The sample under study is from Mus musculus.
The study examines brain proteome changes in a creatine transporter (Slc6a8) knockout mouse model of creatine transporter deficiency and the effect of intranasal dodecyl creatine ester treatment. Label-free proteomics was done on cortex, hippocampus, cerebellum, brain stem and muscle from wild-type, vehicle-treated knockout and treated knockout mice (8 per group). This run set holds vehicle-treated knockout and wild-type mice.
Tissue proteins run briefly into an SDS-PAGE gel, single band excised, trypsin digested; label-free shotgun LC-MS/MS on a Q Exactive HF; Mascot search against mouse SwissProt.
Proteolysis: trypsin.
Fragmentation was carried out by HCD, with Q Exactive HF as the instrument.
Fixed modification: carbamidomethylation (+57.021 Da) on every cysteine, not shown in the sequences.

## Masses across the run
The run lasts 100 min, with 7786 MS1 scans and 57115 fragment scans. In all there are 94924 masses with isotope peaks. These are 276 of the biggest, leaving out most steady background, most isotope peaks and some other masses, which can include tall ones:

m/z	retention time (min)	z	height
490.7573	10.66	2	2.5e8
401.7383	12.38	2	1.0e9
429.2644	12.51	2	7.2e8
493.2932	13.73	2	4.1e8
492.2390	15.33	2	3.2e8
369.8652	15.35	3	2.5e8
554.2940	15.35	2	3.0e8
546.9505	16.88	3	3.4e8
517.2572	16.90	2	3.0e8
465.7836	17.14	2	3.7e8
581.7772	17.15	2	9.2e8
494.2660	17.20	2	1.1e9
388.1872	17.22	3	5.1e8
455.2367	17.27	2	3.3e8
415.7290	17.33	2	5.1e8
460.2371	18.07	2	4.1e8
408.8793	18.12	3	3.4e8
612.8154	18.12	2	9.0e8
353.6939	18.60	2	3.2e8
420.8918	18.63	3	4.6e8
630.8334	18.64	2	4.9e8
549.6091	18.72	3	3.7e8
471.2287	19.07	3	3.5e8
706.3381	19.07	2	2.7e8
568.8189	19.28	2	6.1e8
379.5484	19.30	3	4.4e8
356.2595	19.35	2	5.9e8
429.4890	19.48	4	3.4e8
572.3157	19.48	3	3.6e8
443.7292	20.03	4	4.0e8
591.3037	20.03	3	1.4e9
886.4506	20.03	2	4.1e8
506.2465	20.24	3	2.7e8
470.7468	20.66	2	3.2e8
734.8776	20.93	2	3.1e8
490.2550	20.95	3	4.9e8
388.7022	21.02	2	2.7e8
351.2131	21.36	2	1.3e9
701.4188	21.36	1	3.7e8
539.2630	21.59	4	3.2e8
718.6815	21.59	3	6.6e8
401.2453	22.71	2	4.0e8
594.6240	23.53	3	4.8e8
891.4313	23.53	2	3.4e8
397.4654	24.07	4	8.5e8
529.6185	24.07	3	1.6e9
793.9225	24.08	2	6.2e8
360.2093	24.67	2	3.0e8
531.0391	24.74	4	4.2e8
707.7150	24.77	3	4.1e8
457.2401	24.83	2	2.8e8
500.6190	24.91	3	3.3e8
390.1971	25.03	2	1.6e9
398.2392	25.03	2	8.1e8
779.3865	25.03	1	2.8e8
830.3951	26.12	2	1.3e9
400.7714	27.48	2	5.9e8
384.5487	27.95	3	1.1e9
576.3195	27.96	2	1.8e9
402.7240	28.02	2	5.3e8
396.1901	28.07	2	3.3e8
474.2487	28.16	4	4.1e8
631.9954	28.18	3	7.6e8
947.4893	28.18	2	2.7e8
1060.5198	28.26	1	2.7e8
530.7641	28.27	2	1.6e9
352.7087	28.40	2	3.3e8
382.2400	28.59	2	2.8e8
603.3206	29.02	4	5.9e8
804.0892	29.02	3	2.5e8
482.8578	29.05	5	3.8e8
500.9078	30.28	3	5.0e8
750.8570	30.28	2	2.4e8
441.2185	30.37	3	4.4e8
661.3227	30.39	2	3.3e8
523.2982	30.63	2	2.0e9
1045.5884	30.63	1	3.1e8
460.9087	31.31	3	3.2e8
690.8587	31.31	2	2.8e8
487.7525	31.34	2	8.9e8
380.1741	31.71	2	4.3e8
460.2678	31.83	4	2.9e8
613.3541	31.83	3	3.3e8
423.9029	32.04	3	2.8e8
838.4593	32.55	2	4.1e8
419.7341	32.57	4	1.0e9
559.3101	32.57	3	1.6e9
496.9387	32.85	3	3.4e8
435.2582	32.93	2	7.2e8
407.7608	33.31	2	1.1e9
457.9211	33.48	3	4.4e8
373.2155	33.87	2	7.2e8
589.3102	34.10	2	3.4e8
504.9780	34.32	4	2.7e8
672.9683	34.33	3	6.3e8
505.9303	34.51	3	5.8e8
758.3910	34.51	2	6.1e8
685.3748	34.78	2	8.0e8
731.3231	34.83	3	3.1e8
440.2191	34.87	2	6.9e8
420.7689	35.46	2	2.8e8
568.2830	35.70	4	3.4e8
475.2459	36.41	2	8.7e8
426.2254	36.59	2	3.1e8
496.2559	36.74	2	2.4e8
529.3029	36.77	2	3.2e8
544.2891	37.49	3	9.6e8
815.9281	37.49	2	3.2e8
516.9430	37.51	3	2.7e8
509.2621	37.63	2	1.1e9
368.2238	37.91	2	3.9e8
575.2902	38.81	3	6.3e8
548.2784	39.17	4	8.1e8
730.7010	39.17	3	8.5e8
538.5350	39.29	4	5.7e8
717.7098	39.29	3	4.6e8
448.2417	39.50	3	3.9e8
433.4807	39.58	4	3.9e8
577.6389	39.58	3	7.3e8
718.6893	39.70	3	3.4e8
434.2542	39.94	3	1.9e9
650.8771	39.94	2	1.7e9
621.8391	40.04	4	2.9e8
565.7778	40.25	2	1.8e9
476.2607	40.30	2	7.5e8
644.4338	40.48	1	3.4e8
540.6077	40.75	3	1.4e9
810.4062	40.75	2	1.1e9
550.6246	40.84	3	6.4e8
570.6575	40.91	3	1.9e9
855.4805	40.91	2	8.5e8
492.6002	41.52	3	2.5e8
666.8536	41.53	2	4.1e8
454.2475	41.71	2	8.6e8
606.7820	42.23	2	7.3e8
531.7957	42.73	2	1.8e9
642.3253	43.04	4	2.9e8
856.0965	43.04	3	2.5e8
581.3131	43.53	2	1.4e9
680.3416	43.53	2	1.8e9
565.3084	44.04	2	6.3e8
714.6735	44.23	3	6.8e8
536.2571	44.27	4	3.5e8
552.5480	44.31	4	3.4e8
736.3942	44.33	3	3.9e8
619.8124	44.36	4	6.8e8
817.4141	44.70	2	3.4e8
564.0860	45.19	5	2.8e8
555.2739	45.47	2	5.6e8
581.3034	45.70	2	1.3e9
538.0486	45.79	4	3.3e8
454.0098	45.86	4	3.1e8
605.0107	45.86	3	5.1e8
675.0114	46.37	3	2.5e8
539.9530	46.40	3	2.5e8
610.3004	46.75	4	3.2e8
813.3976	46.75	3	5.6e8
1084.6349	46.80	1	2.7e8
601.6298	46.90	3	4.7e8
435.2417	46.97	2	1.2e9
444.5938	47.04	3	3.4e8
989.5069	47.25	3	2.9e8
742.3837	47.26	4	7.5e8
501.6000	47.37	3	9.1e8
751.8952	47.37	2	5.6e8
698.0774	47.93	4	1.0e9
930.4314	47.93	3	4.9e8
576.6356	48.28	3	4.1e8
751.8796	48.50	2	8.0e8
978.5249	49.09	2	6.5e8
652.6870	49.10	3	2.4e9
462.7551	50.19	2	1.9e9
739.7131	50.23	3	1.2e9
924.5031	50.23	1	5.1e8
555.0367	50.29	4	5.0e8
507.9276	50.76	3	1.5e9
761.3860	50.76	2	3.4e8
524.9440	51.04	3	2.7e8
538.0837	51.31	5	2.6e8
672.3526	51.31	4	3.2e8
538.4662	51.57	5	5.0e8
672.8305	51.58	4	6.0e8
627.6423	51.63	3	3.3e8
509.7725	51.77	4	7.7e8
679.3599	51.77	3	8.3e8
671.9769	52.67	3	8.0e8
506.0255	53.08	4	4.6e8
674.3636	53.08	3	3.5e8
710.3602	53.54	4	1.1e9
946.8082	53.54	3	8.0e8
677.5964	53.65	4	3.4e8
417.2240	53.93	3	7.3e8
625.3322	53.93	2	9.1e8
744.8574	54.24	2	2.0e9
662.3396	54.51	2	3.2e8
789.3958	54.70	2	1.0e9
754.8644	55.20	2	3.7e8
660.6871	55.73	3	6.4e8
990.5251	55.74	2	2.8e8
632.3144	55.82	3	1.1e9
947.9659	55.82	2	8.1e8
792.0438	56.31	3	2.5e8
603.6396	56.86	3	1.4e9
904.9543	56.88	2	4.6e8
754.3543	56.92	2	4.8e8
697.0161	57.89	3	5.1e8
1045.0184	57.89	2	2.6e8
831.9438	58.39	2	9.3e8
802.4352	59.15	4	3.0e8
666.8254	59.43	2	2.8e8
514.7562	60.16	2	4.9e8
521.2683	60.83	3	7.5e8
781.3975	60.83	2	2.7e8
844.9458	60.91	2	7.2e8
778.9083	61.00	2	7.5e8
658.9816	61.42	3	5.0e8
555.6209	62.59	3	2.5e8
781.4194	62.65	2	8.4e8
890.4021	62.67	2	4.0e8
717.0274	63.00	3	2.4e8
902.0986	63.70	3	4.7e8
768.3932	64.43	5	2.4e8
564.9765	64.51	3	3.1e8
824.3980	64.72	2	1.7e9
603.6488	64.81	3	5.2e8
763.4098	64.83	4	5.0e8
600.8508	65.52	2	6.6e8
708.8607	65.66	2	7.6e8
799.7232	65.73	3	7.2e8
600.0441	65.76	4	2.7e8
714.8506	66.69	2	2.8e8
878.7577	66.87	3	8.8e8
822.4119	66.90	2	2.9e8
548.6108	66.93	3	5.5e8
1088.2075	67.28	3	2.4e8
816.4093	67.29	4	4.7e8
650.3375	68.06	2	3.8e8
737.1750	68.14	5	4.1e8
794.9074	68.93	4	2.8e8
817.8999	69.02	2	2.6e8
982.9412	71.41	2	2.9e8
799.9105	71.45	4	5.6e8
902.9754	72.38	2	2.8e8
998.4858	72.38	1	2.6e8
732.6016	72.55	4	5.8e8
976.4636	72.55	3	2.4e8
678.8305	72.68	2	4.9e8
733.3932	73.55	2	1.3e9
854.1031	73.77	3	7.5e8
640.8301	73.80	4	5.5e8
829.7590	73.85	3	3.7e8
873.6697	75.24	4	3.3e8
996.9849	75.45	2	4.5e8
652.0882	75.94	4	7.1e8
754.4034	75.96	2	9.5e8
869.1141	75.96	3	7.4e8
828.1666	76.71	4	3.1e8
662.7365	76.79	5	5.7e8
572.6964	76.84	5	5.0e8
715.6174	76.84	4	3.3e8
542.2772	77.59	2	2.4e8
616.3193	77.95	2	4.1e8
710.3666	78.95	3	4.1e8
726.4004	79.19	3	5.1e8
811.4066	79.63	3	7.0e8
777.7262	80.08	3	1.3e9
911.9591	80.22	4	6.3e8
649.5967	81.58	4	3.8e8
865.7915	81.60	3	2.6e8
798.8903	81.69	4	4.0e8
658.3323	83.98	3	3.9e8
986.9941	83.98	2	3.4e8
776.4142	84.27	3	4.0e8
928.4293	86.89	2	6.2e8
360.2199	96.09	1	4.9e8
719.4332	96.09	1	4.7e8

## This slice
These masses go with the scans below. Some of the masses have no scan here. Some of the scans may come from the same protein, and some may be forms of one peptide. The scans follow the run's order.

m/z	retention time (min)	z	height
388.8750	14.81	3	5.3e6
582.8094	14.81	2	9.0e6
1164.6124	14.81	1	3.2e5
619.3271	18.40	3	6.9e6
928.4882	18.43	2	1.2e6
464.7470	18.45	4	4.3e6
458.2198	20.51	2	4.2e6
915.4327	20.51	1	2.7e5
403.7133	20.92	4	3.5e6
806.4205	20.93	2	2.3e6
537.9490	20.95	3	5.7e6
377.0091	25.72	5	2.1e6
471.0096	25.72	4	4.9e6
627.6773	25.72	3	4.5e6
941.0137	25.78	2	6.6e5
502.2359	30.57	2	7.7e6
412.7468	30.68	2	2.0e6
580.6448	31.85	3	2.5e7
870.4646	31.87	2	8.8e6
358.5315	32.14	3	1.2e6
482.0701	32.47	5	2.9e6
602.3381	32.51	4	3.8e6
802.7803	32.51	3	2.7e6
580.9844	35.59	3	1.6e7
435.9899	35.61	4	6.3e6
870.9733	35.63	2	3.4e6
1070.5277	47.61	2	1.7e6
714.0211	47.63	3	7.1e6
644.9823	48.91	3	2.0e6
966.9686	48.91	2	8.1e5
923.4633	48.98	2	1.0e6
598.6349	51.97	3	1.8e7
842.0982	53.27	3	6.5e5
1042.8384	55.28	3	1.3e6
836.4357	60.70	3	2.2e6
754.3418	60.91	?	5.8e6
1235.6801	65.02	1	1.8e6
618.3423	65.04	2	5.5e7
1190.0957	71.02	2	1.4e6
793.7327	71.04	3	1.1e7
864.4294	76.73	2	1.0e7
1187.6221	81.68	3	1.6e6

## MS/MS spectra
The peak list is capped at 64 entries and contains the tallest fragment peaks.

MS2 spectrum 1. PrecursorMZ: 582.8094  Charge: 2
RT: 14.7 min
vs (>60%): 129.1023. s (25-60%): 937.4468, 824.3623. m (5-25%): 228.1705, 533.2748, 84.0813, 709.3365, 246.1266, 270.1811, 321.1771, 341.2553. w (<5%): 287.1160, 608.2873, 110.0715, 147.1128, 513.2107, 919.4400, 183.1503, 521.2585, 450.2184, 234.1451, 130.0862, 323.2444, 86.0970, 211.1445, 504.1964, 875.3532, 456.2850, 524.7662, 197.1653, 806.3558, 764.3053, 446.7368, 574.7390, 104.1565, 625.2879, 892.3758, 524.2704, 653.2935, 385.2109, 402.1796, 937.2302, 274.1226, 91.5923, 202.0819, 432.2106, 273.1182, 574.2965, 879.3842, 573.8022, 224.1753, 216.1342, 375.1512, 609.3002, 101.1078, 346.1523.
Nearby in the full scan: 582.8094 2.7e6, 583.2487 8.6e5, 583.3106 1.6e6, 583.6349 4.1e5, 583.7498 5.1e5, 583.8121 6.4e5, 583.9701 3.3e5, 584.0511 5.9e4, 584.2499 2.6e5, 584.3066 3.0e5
Peaks accounted for:
y(1) +K	147.1128
y(2) +S	234.1451
y(3) +S	321.1771
y(4) +E	450.2184
y(5) +A	521.2585
y(6) +S	608.2873
y(7) +T	709.3365
y(8) +D	824.3623
y(9) +I	937.4468
y(10)^2 +K	533.2748
b(2) +VK	228.1705
b(3) +I	341.2553
b(4) +D	456.2850
y(1)-18	129.1023
y(1)-17	130.0862
y(2)-18	216.1342
y(4)-18	432.2106
y(8)-18	806.3558
y(9)-18	919.4400
y(10)-18^2	524.2704
y(10)-17^2	524.7662
b(2)-17	211.1445
b(3)-18	323.2444
precursor-18^2	573.8022
precursor-17^2	574.2965
int(DTSA)	375.1512
immonium K-17	84.0813
immonium L/I	86.0970
immonium K	101.1078
Potential peptides:
* VKIDTSAESSK (confidence 0.99)

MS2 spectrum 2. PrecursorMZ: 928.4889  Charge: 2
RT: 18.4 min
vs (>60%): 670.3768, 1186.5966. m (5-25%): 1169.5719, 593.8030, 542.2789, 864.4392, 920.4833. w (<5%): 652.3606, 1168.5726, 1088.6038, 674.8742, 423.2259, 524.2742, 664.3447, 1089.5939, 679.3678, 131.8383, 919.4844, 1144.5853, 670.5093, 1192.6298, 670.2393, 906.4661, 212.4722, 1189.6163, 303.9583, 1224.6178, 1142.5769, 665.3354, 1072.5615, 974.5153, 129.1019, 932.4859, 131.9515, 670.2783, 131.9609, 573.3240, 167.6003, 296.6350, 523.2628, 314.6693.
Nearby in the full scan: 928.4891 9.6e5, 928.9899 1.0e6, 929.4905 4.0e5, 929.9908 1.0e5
Peaks accounted for:
y(5)	573.3240
y(6) +P	670.3768
y(11)	1192.6298
y(12)^2 +R	674.8742
b(5)	664.3447
b(8) +PGR	974.5153
b(10) +PD	1186.5966
b(10)^2	593.8030
y(1)-18	129.1019
y(6)-18	652.3606
y(8)-18	864.4392
b(10)-17	1169.5719
precursor-18^2	919.4844
int(PPEV)	423.2259
int(PGRPD)	523.2628
int(PPEVT)	524.2742
Potential peptides:
* TKYDRPGRPDPPEVTK (confidence 0.90)

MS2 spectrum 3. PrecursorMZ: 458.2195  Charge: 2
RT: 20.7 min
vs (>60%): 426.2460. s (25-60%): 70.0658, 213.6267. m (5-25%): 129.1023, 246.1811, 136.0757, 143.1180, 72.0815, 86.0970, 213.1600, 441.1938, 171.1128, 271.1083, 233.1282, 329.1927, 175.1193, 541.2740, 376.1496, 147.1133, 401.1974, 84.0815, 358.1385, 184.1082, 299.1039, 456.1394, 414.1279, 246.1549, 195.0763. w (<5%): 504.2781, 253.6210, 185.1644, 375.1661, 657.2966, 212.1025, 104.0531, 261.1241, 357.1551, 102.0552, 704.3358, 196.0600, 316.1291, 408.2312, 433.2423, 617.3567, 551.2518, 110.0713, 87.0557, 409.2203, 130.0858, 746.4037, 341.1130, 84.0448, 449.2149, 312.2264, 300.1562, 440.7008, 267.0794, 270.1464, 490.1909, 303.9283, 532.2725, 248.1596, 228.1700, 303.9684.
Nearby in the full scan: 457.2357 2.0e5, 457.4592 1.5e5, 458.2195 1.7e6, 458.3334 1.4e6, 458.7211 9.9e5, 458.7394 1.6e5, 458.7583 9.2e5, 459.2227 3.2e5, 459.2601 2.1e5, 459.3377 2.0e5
Peaks accounted for:
y(1) +R	175.1193
y(3) +PG	329.1927
y(4) +P	426.2460
y(4)^2	213.6267
y(5) +D	541.2740
y(6) +Y	704.3358
y(7)^2 +P	401.1974
b(2) +NP	212.1025
b(3) +Y	375.1661
b(4) +D	490.1909
y(4)-17	409.2203
b(2)-17	195.0763
b(3)-18	357.1551
b(3)-17	358.1385
a(1)	87.0557
a(2)	184.1082
precursor-18^2	449.2149
int(PY-28)	233.1282
int(PY)	261.1241
int(PYD)	376.1496
immonium P	70.0658
immonium Y	136.0757
Potential peptides:
* NPYDPPGR (confidence 0.99)

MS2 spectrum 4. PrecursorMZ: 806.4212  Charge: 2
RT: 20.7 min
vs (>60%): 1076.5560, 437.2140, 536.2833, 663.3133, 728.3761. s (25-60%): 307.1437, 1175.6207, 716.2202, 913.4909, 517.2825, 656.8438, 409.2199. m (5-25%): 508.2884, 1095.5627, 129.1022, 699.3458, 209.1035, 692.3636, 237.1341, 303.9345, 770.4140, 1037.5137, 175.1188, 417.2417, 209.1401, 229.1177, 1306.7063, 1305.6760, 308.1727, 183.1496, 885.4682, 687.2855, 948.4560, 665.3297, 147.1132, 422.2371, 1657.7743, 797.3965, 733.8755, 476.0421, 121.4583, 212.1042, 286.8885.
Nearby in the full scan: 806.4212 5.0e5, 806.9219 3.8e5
Peaks accounted for:
y(1) +K	147.1132
y(2) +C	307.1437
y(4) +PI	517.2825
y(6) +PN	728.3761
y(8) +GK	913.4909
y(9) +Y	1076.5560
y(10) +V	1175.6207
y(11)^2 +H	656.8438
y(12)^2 +A	692.3636
b(2) +VE	229.1177
b(4) +AH	437.2140
b(5) +V	536.2833
b(6) +Y	699.3458
b(10)	1095.5627
y(1)-18	129.1022
a(4)	409.2199
a(5)	508.2884
int(AH)	209.1035
int(HV-28)	209.1401
int(PN)	212.1042
int(HV)	237.1341
int(AHV)	308.1727
int(PNPI)	422.2371
Potential peptides:
* VEAHVYGKPNPICK (confidence 0.99)

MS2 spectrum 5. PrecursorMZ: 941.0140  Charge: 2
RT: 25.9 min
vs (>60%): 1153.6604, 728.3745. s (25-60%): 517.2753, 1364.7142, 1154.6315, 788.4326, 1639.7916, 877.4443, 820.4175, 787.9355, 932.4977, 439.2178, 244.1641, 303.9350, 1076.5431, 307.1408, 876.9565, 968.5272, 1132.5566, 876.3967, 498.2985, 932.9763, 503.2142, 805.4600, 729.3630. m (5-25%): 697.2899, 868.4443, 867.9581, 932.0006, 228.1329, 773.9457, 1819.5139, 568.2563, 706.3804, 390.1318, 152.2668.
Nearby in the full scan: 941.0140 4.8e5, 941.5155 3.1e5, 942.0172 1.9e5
Compared with scan 4, the neutral mass is about 269.19 Da heavier. Recurring here: that scan's y(2), y(4), y(6) and y(9). Moved by the same mass: scan 4's b(2) to 498.2985 (b(4) here), b(5) to 805.4600 (b(7) here), b(6) to 968.5272 (b(8) here).
Peaks accounted for:
y(2) +CK	307.1408
y(4) +PI	517.2753
y(6) +PN	728.3745
y(9) +YGK	1076.5431
b(4)	498.2985
b(7) +AHV	805.4600
b(8) +Y	968.5272
b(12)	1364.7142
b(14)^2 +PI	787.9355
b(15)^2 +C	867.9581
b(7)-17	788.4326
precursor-18^2	932.0006
precursor-17^2	932.4977
Potential peptides:
* LRVEAHVYGKPNPICK (confidence 0.90)

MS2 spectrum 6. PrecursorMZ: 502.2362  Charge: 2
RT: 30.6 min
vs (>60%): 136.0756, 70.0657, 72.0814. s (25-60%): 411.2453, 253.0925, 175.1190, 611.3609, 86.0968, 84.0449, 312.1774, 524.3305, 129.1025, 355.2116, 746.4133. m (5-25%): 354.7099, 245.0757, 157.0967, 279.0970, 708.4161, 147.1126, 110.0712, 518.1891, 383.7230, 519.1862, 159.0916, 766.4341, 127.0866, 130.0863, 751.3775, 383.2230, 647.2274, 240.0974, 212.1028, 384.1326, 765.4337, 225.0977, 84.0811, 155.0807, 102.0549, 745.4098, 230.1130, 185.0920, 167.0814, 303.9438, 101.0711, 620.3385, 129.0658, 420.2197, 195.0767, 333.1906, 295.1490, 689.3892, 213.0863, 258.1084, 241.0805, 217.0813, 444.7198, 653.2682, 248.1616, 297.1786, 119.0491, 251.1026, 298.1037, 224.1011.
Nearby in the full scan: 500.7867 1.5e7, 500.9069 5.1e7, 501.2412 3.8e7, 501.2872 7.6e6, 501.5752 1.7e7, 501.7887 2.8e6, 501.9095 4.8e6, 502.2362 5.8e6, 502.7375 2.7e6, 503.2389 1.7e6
Peaks accounted for:
y(1) +K	147.1126
y(2) +W	333.1906
y(3) +S	420.2197
y(5) +TV	620.3385
y(6) +M	751.3775
y(7)^2 +H	444.7198
b(2) +DH	253.0925
b(3) +M	384.1326
y(1)-18	129.1025
y(1)-17	130.0863
b(6)-18	653.2682
a(2)	225.0977
immonium V	72.0814
immonium K-17	84.0811
immonium H	110.0712
immonium W	159.0916
Potential peptides:
* DHMTVSWK (confidence 0.99)
Apparently also in the isolation window: QEYDEAGPSIVHR (3+, m/z 500.91): y(1) 175.1190, b(2) 258.1084, y(2) 312.1774, y(3) 411.2453, y(4) 524.3305, y(5) 611.3609, y(6) 708.4161, y(7) 765.4337

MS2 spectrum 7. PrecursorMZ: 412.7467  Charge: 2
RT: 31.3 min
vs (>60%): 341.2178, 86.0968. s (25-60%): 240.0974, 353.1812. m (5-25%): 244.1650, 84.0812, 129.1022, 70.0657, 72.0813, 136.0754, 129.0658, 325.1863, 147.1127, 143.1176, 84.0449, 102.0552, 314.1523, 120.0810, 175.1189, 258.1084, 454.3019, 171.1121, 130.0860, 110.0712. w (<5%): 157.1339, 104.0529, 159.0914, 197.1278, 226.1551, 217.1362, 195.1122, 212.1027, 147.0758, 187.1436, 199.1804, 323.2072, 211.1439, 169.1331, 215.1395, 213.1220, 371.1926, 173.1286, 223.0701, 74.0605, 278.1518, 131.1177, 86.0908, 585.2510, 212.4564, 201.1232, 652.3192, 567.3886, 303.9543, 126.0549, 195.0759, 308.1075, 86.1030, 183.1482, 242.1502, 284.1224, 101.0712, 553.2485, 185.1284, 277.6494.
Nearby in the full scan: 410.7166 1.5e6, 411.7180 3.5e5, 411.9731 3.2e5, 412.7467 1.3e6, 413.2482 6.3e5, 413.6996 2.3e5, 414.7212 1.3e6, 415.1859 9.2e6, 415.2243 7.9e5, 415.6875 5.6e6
Peaks accounted for:
y(1) +K	147.1127
y(2) +P	244.1650
y(3) +P	341.2178
y(4) +L	454.3019
y(5) +L	567.3886
b(2) +EQ	258.1084
b(3) +L	371.1926
y(1)-18	129.1022
y(1)-17	130.0860
y(2)-18	226.1551
y(3)-18	323.2072
b(2)-18	240.0974
b(3)-18	353.1812
a(1)	102.0552
int(LP-28)	183.1482
int(PP)	195.1122
int(LP)	211.1439
int(QL)	242.1502
immonium P	70.0657
immonium E-18	84.0449
immonium K-17	84.0812
immonium L/I	86.0968
immonium Q	101.0712
Potential peptides:
* EQLLPPK (confidence 0.99)

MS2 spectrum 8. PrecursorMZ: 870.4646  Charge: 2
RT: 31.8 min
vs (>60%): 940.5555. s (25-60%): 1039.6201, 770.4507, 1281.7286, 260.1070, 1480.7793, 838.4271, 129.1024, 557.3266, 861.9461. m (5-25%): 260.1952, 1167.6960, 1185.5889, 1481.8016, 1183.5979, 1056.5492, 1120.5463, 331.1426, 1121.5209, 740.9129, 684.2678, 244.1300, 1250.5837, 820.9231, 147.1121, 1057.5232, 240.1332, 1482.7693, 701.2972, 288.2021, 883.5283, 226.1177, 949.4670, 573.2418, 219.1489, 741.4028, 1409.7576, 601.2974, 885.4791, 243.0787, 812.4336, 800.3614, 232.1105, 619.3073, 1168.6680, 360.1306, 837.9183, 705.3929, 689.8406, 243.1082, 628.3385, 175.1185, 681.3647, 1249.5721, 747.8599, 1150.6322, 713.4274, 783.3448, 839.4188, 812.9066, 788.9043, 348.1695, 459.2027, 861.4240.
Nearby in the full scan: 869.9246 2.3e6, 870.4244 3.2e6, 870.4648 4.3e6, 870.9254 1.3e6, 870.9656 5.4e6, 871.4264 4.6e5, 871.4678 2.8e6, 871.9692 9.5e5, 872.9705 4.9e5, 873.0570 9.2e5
Peaks accounted for:
y(1) +K	147.1121
y(2) +L	260.1952
y(5) +PAE	557.3266
y(6) +R	713.4274
y(7) +G	770.4507
y(8) +I	883.5283
y(9) +G	940.5555
y(10) +V	1039.6201
y(11) +Q	1167.6960
y(12) +N	1281.7286
y(13)^2 +Q	705.3929
y(14)^2 +A	740.9129
y(15)^2 +C	820.9231
b(2) +VC	260.1070
b(3) +A	331.1426
b(4) +Q	459.2027
b(5) +N	573.2418
b(6) +Q	701.2972
b(7) +V	800.3614
b(11)	1183.5979
y(1)-18	129.1024
b(6)-17	684.2678
b(7)-17	783.3448
b(15)-17^2	788.9043
a(2)	232.1105
precursor-17^2	861.9461
int(QN)	243.1082
int(CAQ)	360.1306
Potential peptides:
* VCAQNQVGIGRPAELK (confidence 0.99)

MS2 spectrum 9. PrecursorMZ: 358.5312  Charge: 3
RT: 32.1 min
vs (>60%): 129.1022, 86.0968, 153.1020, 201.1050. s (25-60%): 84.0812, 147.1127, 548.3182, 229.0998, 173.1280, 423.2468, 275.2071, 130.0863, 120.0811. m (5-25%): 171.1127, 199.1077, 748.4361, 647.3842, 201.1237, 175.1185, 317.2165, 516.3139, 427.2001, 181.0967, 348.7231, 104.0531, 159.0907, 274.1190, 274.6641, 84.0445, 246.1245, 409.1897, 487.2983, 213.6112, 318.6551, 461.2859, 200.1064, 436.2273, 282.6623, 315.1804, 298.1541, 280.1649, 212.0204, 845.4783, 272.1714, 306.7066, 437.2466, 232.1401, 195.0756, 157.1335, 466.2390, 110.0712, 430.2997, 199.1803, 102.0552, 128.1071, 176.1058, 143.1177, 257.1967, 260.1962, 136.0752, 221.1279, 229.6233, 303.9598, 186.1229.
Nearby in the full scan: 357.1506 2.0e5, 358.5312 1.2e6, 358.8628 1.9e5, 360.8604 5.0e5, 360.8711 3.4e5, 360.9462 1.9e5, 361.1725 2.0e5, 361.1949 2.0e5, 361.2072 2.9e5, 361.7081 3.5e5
Peaks accounted for:
y(1) +K	147.1127
y(2) +K	275.2071
y(3) +W	461.2859
y(4) +S	548.3182
y(4)^2	274.6641
y(5) +V	647.3842
y(6) +T	748.4361
y(7) +P	845.4783
y(7)^2	423.2468
b(2) +PM	229.0998
b(4) +PT	427.2001
y(1)-18	129.1022
y(1)-17	130.0863
y(2)-18	257.1967
b(4)-18	409.1897
a(2)	201.1050
a(3)	298.1541
immonium K-17	84.0812
immonium M	104.0531
immonium W	159.0907
Potential peptides:
* PMPTVSWKK (confidence 0.99)

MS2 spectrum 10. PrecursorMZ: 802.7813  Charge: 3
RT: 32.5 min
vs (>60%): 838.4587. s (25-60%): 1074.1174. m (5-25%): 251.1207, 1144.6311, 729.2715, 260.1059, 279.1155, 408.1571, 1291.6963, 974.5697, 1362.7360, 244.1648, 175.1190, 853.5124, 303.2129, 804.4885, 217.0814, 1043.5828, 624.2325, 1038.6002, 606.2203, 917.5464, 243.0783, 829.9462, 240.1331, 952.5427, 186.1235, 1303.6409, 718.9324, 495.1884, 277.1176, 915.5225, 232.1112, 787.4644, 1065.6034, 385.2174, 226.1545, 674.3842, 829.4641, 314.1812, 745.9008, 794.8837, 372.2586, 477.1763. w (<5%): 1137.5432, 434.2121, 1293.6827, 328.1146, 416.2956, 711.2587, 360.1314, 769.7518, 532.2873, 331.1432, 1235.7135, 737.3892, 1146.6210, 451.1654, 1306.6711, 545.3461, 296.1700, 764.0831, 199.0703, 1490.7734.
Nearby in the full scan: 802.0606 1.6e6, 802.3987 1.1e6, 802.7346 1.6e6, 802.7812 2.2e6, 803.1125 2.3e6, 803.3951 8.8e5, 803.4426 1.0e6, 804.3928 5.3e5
Relative to scan 8, this peptide measures about 666.41 Da heavier. Shared peaks include scan 8's b(2) and b(3). Moved by the same mass, divided by the ion's charge: that scan's y(13)^2 to 1038.6002 (y(19)^2 here), y(14)^2 to 1074.1174 (y(20)^2 here).
Peaks accounted for:
y(2) +PK	244.1648
y(3) +K	372.2586
y(13)^2	718.9324
y(16)^2 +VGI	853.5124
y(17)^2 +Q	917.5464
y(18)^2 +N	974.5697
y(19)^2 +Q	1038.6002
y(20)^2 +A	1074.1174
y(21)^3 +C	769.7518
b(2) +VC	260.1059
b(3) +A	331.1432
y(2)-18	226.1545
y(20)-17^2	1065.6034
a(2)	232.1112
int(CAQ)	360.1314
Potential peptides:
* VCAQNQVGIGRPAELKEAIKPK (confidence 0.90)

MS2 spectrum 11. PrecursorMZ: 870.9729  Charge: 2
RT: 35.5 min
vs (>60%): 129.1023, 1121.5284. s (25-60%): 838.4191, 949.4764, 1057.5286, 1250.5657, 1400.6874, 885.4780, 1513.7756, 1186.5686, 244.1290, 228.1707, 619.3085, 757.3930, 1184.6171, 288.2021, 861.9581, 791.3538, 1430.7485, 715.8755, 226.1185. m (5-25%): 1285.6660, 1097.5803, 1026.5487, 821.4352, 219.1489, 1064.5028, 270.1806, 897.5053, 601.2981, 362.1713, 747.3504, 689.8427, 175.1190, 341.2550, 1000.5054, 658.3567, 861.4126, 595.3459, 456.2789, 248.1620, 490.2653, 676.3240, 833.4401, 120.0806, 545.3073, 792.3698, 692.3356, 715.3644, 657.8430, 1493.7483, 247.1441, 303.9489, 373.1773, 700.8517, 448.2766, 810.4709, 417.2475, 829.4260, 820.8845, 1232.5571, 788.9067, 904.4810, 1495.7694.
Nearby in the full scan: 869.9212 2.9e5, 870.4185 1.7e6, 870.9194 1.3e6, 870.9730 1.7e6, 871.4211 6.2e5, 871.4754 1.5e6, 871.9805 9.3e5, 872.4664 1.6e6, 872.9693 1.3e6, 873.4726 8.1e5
Relative to scan 1, the neutral mass is about 576.33 Da heavier. Recurring here: scan 1's b(2), b(3) and b(4). Shifted by that mass: that scan's y(2) to 810.4709 (y(7) here), y(3) to 897.5053 (y(8) here), y(4) to 1026.5487 (y(9) here), y(5) to 1097.5803 (y(10) here), y(6) to 1184.6171 (y(11) here).
Peaks accounted for:
y(2) +TK	248.1620
y(4) +SL	448.2766
y(5) +F	595.3459
y(7) +SK	810.4709
y(8) +S	897.5053
y(9) +E	1026.5487
y(10) +A	1097.5803
y(11) +S	1184.6171
y(12) +T	1285.6660
y(13) +D	1400.6874
y(13)^2	700.8517
y(14) +I	1513.7756
y(14)^2	757.3930
y(15)^2 +K	821.4352
b(2) +VK	228.1707
b(3) +I	341.2550
b(4) +D	456.2789
y(1)-18	129.1023
y(13)-17^2	692.3356
y(14)-18	1495.7694
immonium F	120.0806
Potential peptides:
* VKIDTSAESSKFSLTK (confidence 0.99)

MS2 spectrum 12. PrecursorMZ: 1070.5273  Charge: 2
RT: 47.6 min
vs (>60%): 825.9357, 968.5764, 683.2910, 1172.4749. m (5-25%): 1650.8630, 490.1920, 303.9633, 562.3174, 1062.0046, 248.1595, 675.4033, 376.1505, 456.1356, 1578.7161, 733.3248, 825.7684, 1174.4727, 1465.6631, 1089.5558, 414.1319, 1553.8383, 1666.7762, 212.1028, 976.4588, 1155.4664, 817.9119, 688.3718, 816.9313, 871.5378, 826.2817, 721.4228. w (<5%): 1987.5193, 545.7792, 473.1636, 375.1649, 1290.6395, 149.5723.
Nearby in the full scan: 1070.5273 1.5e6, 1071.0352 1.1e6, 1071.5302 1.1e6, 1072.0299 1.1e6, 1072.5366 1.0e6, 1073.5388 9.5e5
Relative to scan 3, the neutral mass is about 1224.62 Da heavier. The peaks in common include that scan's b(2), b(3) and b(4). Moved by the same mass, divided by the ion's charge: that scan's y(4) to 1650.8630 (y(15) here), y(4)^2 to 825.9357 (y(15)^2 here).
Peaks accounted for:
y(2) +TK	248.1595
y(5) +SNI	562.3174
y(6) +I	675.4033
y(8) +PV	871.5378
y(9) +P	968.5764
y(15)	1650.8630
y(15)^2	825.9357
b(2) +NP	212.1028
b(3) +Y	375.1649
b(4) +D	490.1920
b(10)	1172.4749
b(13) +PPV	1465.6631
b(13)^2	733.3248
b(14) +I	1578.7161
y(15)-18^2	816.9313
b(4)-17	473.1636
b(10)-17	1155.4664
precursor-17^2	1062.0046
int(PYD)	376.1505
int(PPGRCD)	683.2910
Potential peptides:
* NPYDPPGRCDPPVISNITK (confidence 0.99)

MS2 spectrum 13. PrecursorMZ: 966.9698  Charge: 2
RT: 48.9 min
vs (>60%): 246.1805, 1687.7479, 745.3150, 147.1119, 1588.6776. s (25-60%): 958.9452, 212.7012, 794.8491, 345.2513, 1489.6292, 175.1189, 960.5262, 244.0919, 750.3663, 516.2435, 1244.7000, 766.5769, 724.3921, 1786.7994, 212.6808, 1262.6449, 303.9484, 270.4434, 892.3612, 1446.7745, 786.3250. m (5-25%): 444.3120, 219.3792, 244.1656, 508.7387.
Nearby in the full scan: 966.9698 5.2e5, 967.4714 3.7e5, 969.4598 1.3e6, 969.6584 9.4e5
Peaks accounted for:
y(1) +K	147.1119
y(2) +V	246.1805
y(3) +V	345.2513
y(4) +V	444.3120
y(10)	1244.7000
y(12) +SD	1446.7745
b(2) +NE	244.0919
b(13)	1489.6292
b(13)^2	745.3150
b(14) +V	1588.6776
b(14)^2	794.8491
b(15) +V	1687.7479
b(16) +V	1786.7994
b(14)-17^2	786.3250
int(RTEE)	516.2435
Potential peptides:
* NEGGESDWVRTEEVVVK (confidence 0.90)

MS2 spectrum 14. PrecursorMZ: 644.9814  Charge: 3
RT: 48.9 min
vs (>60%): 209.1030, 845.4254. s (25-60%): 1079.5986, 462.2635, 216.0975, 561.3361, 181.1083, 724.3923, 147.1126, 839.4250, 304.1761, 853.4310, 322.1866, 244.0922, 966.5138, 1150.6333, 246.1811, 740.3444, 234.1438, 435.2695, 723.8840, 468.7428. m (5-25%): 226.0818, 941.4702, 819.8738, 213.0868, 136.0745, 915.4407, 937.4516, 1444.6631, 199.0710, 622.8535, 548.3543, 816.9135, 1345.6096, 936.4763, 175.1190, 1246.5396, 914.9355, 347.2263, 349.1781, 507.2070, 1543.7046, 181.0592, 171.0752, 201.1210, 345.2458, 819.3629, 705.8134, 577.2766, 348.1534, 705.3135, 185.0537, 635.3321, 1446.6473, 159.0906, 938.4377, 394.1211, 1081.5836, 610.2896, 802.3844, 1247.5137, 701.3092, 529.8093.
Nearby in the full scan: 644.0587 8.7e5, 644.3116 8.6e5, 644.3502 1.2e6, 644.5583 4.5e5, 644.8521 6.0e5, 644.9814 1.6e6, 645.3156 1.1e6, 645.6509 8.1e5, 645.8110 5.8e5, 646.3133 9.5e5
Same neutral mass as scan 13, at another charge and at about the same time. Shared peaks include scan 13's b(2), y(1), y(2) and y(3).
Peaks accounted for:
y(1) +K	147.1126
y(2) +V	246.1811
y(3) +V	345.2458
y(9)^2	529.8093
y(10)^2 +W	622.8535
y(12)^2 +SD	723.8840
y(14)^2 +GE	816.9135
y(15)^2 +G	845.4254
b(2) +NE	244.0922
b(2)-18	226.0818
a(2)	216.0975
immonium W	159.0906
y(12)^2 13C	724.3923
Potential peptides:
* NEGGESDWVRTEEVVVK (confidence 0.99)
Apparently also in the isolation window: HALIIYDDLSK (2+, m/z 644.35): b(2) 209.1030, y(2) 234.1438, b(3) 322.1866, y(3) 347.2263, b(4) 435.2695, b(5) 548.3543, y(6) 740.3444, y(7) 853.4310, b(8) 941.4702, y(8) 966.5138, y(9) 1079.5986, y(10) 1150.6333

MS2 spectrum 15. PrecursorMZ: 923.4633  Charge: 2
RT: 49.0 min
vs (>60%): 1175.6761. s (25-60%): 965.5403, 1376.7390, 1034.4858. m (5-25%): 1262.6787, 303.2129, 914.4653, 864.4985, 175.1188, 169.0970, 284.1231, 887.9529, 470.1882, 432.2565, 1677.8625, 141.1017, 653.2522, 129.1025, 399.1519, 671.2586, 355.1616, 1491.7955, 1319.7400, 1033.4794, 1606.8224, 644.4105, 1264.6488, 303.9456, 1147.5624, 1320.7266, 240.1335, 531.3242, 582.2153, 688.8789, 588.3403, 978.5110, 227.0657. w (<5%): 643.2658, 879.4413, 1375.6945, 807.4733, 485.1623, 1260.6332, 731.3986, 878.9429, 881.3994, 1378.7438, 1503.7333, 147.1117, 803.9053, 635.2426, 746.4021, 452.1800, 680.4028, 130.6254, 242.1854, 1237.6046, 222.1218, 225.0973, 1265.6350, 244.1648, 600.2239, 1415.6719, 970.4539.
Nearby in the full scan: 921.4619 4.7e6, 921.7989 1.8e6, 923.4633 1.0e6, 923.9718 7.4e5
Peaks accounted for:
y(1) +R	175.1188
y(2) +K	303.2129
y(3) +E	432.2565
y(4) +V	531.3242
y(5) +L	644.4105
y(6) +Y	807.4733
y(7) +G	864.4985
y(8) +T	965.5403
y(10) +PI	1175.6761
y(10)^2	588.3403
y(12) +GS	1319.7400
y(13) +G	1376.7390
y(13)^2	688.8789
y(14) +D	1491.7955
y(14)^2	746.4021
y(15) +D	1606.8224
y(15)^2	803.9053
y(16) +A	1677.8625
y(17)^2 +P	887.9529
b(2) +AP	169.0970
b(3) +A	240.1335
b(4) +D	355.1616
b(5) +D	470.1882
b(8) +GGS	671.2586
b(10) +PI	881.3994
y(17)-18^2	878.9429
y(17)-17^2	879.4413
b(3)-18	222.1218
b(5)-18	452.1800
b(8)-18	653.2522
a(2)	141.1017
a(8)	643.2658
precursor-18^2	914.4653
int(PAD)	284.1231
int(PADD)	399.1519
Potential peptides:
* APADDGGSPITGYLVEKR (confidence 0.90)

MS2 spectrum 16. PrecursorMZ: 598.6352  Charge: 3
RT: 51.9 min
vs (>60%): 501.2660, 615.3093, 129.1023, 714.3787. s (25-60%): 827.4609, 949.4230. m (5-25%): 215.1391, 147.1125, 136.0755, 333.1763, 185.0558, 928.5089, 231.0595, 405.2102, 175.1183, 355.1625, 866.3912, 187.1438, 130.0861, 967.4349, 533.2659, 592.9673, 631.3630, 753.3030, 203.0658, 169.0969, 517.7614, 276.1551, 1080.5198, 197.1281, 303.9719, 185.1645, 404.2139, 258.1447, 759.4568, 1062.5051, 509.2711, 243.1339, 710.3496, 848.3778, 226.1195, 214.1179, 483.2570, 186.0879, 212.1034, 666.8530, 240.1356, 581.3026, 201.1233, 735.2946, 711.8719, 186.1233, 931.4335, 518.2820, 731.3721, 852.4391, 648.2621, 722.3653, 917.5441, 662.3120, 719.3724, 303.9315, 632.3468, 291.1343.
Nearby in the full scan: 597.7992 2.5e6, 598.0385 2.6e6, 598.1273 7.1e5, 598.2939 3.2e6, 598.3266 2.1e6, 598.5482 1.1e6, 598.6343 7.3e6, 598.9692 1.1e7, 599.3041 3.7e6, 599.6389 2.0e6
Peaks accounted for:
y(1) +K	147.1125
y(2) +E	276.1551
y(3) +G	333.1763
y(4) +A	404.2139
y(5) +P	501.2660
y(6) +N	615.3093
y(7) +V	714.3787
y(8) +L	827.4609
y(9) +T	928.5089
b(2) +DD	231.0595
b(7)	753.3030
b(8) +L	866.3912
b(9) +T	967.4349
b(10) +L	1080.5198
y(1)-18	129.1023
y(1)-17	130.0861
y(2)-18	258.1447
y(5)-18	483.2570
b(6)-18	648.2621
b(7)-18	735.2946
b(8)-18	848.3778
b(9)-18	949.4230
b(10)-18	1062.5051
b(14)-18^2	722.3653
a(2)	203.0658
int(PA)	169.0969
int(GK)	186.1233
int(LT-28)	187.1438
int(LT-18)	197.1281
int(SL)	201.1233
int(NP)	212.1034
int(VN)	214.1179
int(LT)	215.1391
int(PAG)	226.1195
int(PAGE)	355.1625
immonium Y	136.0755
Potential peptides:
* DDSGKYSLTLVNPAGEK (confidence 0.99)

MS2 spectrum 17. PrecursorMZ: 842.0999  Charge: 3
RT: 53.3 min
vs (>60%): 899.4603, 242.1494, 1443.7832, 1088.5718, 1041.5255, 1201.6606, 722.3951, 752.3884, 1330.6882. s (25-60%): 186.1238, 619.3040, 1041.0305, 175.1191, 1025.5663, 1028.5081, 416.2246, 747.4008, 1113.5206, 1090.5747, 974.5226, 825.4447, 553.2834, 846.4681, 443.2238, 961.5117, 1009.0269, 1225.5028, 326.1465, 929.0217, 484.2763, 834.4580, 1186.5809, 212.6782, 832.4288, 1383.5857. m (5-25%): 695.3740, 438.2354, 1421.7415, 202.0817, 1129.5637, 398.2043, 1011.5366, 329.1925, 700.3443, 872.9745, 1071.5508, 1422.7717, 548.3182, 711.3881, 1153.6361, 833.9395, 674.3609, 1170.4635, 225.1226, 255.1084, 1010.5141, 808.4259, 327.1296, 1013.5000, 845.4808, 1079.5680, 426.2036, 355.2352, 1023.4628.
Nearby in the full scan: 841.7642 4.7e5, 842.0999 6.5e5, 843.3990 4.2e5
Peaks accounted for:
y(4)	548.3182
y(7) +PTV	845.4808
y(12)	1421.7415
y(12)^2	711.3881
y(18)^2	1041.0305
y(19)^2 +V	1090.5747
b(5)	443.2238
y(8)-18	974.5226
y(9)-18	1071.5508
y(18)-64^2	1009.0269
b(4)-18	326.1465
b(4)-17	327.1296
b(5)-17	426.2036
y(18)^2 13C	1041.5255
Potential peptides:
* AGTNVCLDATVFGKPM(ox)PTVSWKK isolated at M+1 (confidence 0.55)
* something unlisted (confidence 0.45)

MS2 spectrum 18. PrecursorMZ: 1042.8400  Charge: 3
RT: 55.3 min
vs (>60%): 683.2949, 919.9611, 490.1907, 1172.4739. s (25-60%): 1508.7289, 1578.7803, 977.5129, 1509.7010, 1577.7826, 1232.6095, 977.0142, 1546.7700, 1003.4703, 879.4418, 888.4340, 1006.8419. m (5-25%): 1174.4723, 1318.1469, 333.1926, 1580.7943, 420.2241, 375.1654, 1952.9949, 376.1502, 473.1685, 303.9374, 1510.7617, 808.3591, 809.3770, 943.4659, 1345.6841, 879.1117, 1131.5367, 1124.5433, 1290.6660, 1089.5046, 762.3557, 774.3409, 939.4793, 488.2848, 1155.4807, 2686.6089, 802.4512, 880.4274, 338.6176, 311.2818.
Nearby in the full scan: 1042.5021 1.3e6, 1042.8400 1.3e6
Peaks accounted for:
y(2) +WK	333.1926
y(3) +S	420.2241
y(7)	888.4340
y(8) +D	1003.4703
y(10) +TK	1232.6095
y(11) +I	1345.6841
y(13) +SN	1546.7700
y(17)	1952.9949
y(17)^2	977.0142
y(23)^2	1318.1469
b(3) +NPY	375.1654
b(4) +D	490.1907
b(10)	1172.4739
y(16)-17^2	919.9611
b(4)-17	473.1685
int(PYD)	376.1502
int(PPGRCD)	683.2949
y(17)^2 13C	977.5129
Potential peptides:
* NPYDPPGRCDPPVISNITKDHMTVSWK isolated at M+2 (confidence 0.90)

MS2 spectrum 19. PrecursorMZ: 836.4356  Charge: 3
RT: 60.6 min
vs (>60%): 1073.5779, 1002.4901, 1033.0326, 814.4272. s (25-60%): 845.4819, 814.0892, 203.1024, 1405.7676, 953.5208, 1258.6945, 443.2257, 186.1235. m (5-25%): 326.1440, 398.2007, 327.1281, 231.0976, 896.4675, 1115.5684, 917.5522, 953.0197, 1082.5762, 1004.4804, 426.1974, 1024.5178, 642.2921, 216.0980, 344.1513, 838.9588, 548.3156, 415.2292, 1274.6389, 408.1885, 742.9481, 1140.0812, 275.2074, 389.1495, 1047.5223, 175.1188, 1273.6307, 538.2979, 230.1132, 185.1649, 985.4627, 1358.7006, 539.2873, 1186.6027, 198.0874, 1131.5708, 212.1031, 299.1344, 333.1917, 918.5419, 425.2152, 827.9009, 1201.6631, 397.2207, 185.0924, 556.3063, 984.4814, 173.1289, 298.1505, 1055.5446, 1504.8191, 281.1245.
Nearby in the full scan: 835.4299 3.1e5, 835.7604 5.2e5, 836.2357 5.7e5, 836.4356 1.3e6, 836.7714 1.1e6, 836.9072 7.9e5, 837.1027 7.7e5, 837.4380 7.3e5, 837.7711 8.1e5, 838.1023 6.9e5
Relative to scan 9, this peptide measures about 1433.71 Da heavier. The peaks in common include that scan's y(2), y(4) and y(7).
Peaks accounted for:
y(2) +KK	275.2074
y(4) +SW	548.3156
y(7) +PTV	845.4819
y(9) +PM	1073.5779
y(10) +K	1201.6631
y(11) +G	1258.6945
y(12) +F	1405.7676
y(13) +V	1504.8191
y(15)^2 +AT	838.9588
y(16)^2 +D	896.4675
y(17)^2 +L	953.0197
y(18)^2 +C	1033.0326
y(19)^2 +V	1082.5762
b(3) +AGT	230.1132
b(4) +N	344.1513
b(5) +V	443.2257
y(18)-17^2	1024.5178
b(3)-18	212.1031
b(4)-18	326.1440
b(4)-17	327.1281
b(5)-18	425.2152
b(5)-17	426.1974
a(5)	415.2292
int(GK)	186.1235
int(TN-18)	198.0874
int(TN)	216.0980
int(FGK)	333.1917
int(CLD)	389.1495
y(17)^2 13C	953.5208
Potential peptides:
* AGTNVCLDATVFGKPMPTVSWKK (confidence 0.90)

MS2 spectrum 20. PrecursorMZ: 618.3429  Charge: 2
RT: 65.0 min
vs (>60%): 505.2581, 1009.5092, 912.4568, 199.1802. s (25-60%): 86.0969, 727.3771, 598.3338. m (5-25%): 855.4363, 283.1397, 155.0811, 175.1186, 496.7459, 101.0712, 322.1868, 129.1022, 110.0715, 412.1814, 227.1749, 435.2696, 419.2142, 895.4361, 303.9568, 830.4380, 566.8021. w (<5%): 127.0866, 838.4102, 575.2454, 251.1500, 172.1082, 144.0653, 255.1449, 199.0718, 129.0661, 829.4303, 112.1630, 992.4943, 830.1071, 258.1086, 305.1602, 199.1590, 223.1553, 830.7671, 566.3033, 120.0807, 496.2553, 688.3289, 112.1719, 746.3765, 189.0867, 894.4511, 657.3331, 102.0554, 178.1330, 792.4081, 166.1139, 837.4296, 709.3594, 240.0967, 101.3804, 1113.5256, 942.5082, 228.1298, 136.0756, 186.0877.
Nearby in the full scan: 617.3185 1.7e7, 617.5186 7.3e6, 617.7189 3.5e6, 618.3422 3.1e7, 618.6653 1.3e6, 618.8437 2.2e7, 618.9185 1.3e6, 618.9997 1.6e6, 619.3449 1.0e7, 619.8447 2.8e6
Peaks accounted for:
y(1) +R	175.1186
y(2) +F	322.1868
y(3) +I	435.2696
y(4) +Y	598.3338
y(5) +E	727.3771
y(6) +Q	855.4363
y(7) +G	912.4568
y(8) +P	1009.5092
y(8)^2	505.2581
b(2) +LI	227.1749
y(2)-17	305.1602
y(5)-18	709.3594
y(6)-18	837.4296
y(6)-17	838.4102
y(6)-18^2	419.2142
y(7)-18	894.4511
y(7)-17	895.4361
y(8)-18^2	496.2553
y(8)-17^2	496.7459
a(2)	199.1802
int(PG-28)	127.0866
int(PG)	155.0811
int(GQ)	186.0877
int(QE-18)	240.0967
int(QE)	258.1086
int(PGQ)	283.1397
int(PGQE)	412.1814
int(PGQEY)	575.2454
int(PGQEYI)	688.3289
immonium L/I	86.0969
immonium Q	101.0712
immonium E	102.0554
immonium F	120.0807
immonium Y	136.0756
Potential peptides:
* LIPGQEYIFR (confidence 0.99)

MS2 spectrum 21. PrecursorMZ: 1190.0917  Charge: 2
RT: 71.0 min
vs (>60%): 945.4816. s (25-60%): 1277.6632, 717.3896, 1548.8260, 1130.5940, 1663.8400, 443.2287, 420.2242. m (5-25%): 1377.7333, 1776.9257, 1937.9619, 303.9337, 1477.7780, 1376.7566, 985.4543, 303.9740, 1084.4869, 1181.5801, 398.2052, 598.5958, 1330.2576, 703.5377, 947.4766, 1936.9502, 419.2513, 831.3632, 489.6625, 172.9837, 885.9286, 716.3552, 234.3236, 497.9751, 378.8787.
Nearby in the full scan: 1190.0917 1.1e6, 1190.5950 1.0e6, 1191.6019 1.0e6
Compared with scan 19, this peptide measures about 128.12 Da lighter. The peaks in common include scan 19's b(5). Moved by the same mass: scan 19's y(9) to 945.4816 (y(8) here), y(11) to 1130.5940 (y(10) here), y(12) to 1277.6632 (y(11) here).
Peaks accounted for:
y(3) +SWK	420.2242
y(6) +PTV	717.3896
y(8) +PM	945.4816
y(10) +GK	1130.5940
y(11) +F	1277.6632
y(13) +TV	1477.7780
y(14) +A	1548.8260
y(15) +D	1663.8400
y(16) +L	1776.9257
y(17) +C	1936.9502
b(5)	443.2287
b(8) +CLD	831.3632
precursor-17^2	1181.5801
y(17) 13C	1937.9619
Potential peptides:
* AGTNVCLDATVFGKPMPTVSWK (confidence 0.99)

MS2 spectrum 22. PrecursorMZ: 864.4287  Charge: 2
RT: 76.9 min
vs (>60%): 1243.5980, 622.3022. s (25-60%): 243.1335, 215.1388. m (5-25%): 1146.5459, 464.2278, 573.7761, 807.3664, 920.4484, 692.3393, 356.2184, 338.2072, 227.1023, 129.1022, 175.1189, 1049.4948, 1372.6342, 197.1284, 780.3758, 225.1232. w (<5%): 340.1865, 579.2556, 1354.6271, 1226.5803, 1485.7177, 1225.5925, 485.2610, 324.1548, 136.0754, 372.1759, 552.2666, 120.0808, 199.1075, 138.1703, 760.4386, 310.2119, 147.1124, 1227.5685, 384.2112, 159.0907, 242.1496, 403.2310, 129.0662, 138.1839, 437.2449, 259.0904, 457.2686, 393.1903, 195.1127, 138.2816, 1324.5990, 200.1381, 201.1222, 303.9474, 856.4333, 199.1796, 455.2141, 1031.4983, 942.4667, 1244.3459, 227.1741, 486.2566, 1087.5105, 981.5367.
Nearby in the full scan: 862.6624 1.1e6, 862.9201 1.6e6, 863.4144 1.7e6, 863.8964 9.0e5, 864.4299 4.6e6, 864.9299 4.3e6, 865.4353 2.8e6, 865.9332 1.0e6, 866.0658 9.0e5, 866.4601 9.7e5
Peaks accounted for:
y(1) +R	175.1189
y(3) +SM	393.1903
y(4) +A	464.2278
y(5) +D	579.2556
y(6) +L	692.3393
y(7) +D	807.3664
y(8) +I	920.4484
y(9) +E	1049.4948
y(10) +P	1146.5459
y(10)^2	573.7761
y(11) +P	1243.5980
y(11)^2	622.3022
y(12) +E	1372.6342
y(13) +L	1485.7177
b(2) +EI	243.1335
b(3) +L	356.2184
b(4) +E	485.2610
y(11)-18	1225.5925
y(11)-17	1226.5803
y(12)-18	1354.6271
b(2)-18	225.1232
b(3)-18	338.2072
a(2)	215.1388
a(4)	457.2686
int(PP)	195.1127
int(EP-28)	199.1075
int(IL-28)	199.1796
int(EP)	227.1023
int(IL)	227.1741
int(EPP)	324.1548
int(LEP)	340.1865
int(PEID)	455.2141
int(PPEID)	552.2666
Potential peptides:
* EILEPPEIDLDASMR (confidence 0.99)

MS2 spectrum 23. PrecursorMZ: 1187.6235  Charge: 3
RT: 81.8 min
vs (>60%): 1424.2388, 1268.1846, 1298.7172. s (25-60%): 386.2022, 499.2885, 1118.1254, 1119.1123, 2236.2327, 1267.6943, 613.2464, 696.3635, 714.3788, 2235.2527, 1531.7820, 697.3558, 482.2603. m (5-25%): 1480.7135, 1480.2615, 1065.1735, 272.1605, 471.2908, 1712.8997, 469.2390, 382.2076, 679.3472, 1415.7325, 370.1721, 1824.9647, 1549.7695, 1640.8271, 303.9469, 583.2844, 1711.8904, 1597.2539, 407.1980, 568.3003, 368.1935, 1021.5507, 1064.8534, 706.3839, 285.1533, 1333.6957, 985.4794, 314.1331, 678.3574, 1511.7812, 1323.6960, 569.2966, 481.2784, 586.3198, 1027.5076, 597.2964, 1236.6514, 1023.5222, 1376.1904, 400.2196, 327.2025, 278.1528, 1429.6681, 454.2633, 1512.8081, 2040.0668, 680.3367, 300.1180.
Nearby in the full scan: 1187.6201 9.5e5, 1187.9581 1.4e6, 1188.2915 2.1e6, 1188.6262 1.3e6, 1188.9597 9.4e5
Peaks accounted for:
y(2) +MK	278.1528
y(3) +E	407.1980
y(6) +LSV	706.3839
y(11)	1298.7172
y(15)	1711.8904
y(16) +L	1824.9647
y(20)	2235.2527
y(20)^2	1118.1254
y(23)^2 +PSD	1267.6943
y(26)^2 +PSE	1424.2388
y(28)^2 +SQ	1531.7820
b(3) +TAV	272.1605
b(4) +N	386.2022
b(5) +I	499.2885
b(6) +S	586.3198
b(7) +Q	714.3788
b(10) +PSE	1027.5076
y(24)-17^2	1323.6960
y(26)-17^2	1415.7325
b(4)-18	368.1935
b(5)-18	481.2784
b(5)-17	482.2603
b(6)-18	568.3003
b(6)-17	569.2966
b(7)-18	696.3635
b(7)-17	697.3558
a(5)	471.2908
int(AVN)	285.1533
int(PSD)	300.1180
int(PSE)	314.1331
int(VNI)	327.2025
int(PSEPSD)	613.2464
y(15) 13C	1712.8997
Potential peptides:
* TAVNISQPSEPSDPVTILAENVPPRIELSVEMK (confidence 0.90)

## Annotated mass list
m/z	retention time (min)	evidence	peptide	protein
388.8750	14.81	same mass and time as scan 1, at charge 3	VKIDTSAESSK	Ttn
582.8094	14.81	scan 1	VKIDTSAESSK	Ttn
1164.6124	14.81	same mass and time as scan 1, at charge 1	VKIDTSAESSK	Ttn
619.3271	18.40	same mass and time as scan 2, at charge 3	TKYDRPGRPDPPEVTK	Ttn
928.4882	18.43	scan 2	TKYDRPGRPDPPEVTK	Ttn
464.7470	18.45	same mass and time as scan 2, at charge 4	TKYDRPGRPDPPEVTK	Ttn
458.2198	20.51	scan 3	NPYDPPGR	Ttn
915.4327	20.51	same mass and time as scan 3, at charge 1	NPYDPPGR	Ttn
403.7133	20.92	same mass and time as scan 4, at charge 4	VEAHVYGKPNPICK	Ttn
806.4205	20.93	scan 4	VEAHVYGKPNPICK	Ttn
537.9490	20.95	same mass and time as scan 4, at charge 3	VEAHVYGKPNPICK	Ttn
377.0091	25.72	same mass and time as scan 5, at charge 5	LRVEAHVYGKPNPICK	Ttn
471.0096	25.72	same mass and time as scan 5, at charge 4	LRVEAHVYGKPNPICK	Ttn
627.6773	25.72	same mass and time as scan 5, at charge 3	LRVEAHVYGKPNPICK	Ttn
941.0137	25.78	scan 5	LRVEAHVYGKPNPICK	Ttn
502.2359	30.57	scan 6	DHMTVSWK	Ttn
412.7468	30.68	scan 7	EQLLPPK	Ttn
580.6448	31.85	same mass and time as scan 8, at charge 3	VCAQNQVGIGRPAELK	Ttn
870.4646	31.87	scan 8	VCAQNQVGIGRPAELK	Ttn
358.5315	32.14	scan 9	PMPTVSWKK	Ttn
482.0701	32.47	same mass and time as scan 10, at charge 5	VCAQNQVGIGRPAELKEAIKPK	Ttn
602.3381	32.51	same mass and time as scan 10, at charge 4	VCAQNQVGIGRPAELKEAIKPK	Ttn
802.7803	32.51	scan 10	VCAQNQVGIGRPAELKEAIKPK	Ttn
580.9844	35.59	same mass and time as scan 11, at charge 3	VKIDTSAESSKFSLTK	Ttn
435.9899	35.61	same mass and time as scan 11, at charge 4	VKIDTSAESSKFSLTK	Ttn
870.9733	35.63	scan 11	VKIDTSAESSKFSLTK	Ttn
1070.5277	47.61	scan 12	NPYDPPGRCDPPVISNITK	Ttn
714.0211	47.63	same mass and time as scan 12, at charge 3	NPYDPPGRCDPPVISNITK	Ttn
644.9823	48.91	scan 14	NEGGESDWVRTEEVVVK	Ttn
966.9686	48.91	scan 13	NEGGESDWVRTEEVVVK	Ttn
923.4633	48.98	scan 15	APADDGGSPITGYLVEKR	Ttn
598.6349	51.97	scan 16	DDSGKYSLTLVNPAGEK	Ttn
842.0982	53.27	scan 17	AGTNVCLDATVFGKPM(ox)PTVSWKK isolated at M+1 (uncertain)	Ttn, if the peptide is right
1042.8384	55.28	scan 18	NPYDPPGRCDPPVISNITKDHMTVSWK isolated at M+2	Ttn
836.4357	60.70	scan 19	AGTNVCLDATVFGKPMPTVSWKK	Ttn
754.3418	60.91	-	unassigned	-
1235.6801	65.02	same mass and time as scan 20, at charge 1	LIPGQEYIFR	Ttn
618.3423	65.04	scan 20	LIPGQEYIFR	Ttn
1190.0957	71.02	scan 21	AGTNVCLDATVFGKPMPTVSWK	Ttn
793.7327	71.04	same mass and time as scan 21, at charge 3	AGTNVCLDATVFGKPMPTVSWK	Ttn
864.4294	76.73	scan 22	EILEPPEIDLDASMR	Ttn
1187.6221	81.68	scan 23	TAVNISQPSEPSDPVTILAENVPPRIELSVEMK	Ttn

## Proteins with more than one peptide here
- Scans 1, 2, 3, 4, 5, 6, 7, 8, 9, 10, 11, 12, 13, 14, 15, 16, 18, 19, 20, 21, 22 and 23: 21 peptides of Titin (Ttn, A2ASS6). These scans cover residues 19968-19984, 20039-20054, 20180-20195, 20366-20402, 20460-20476, 20684-20690, 20705-20720, 20845-20854, 21059-21091, 21098-21120 and 21272-21316 of its 35213 residues. Scan 17 may belong here too.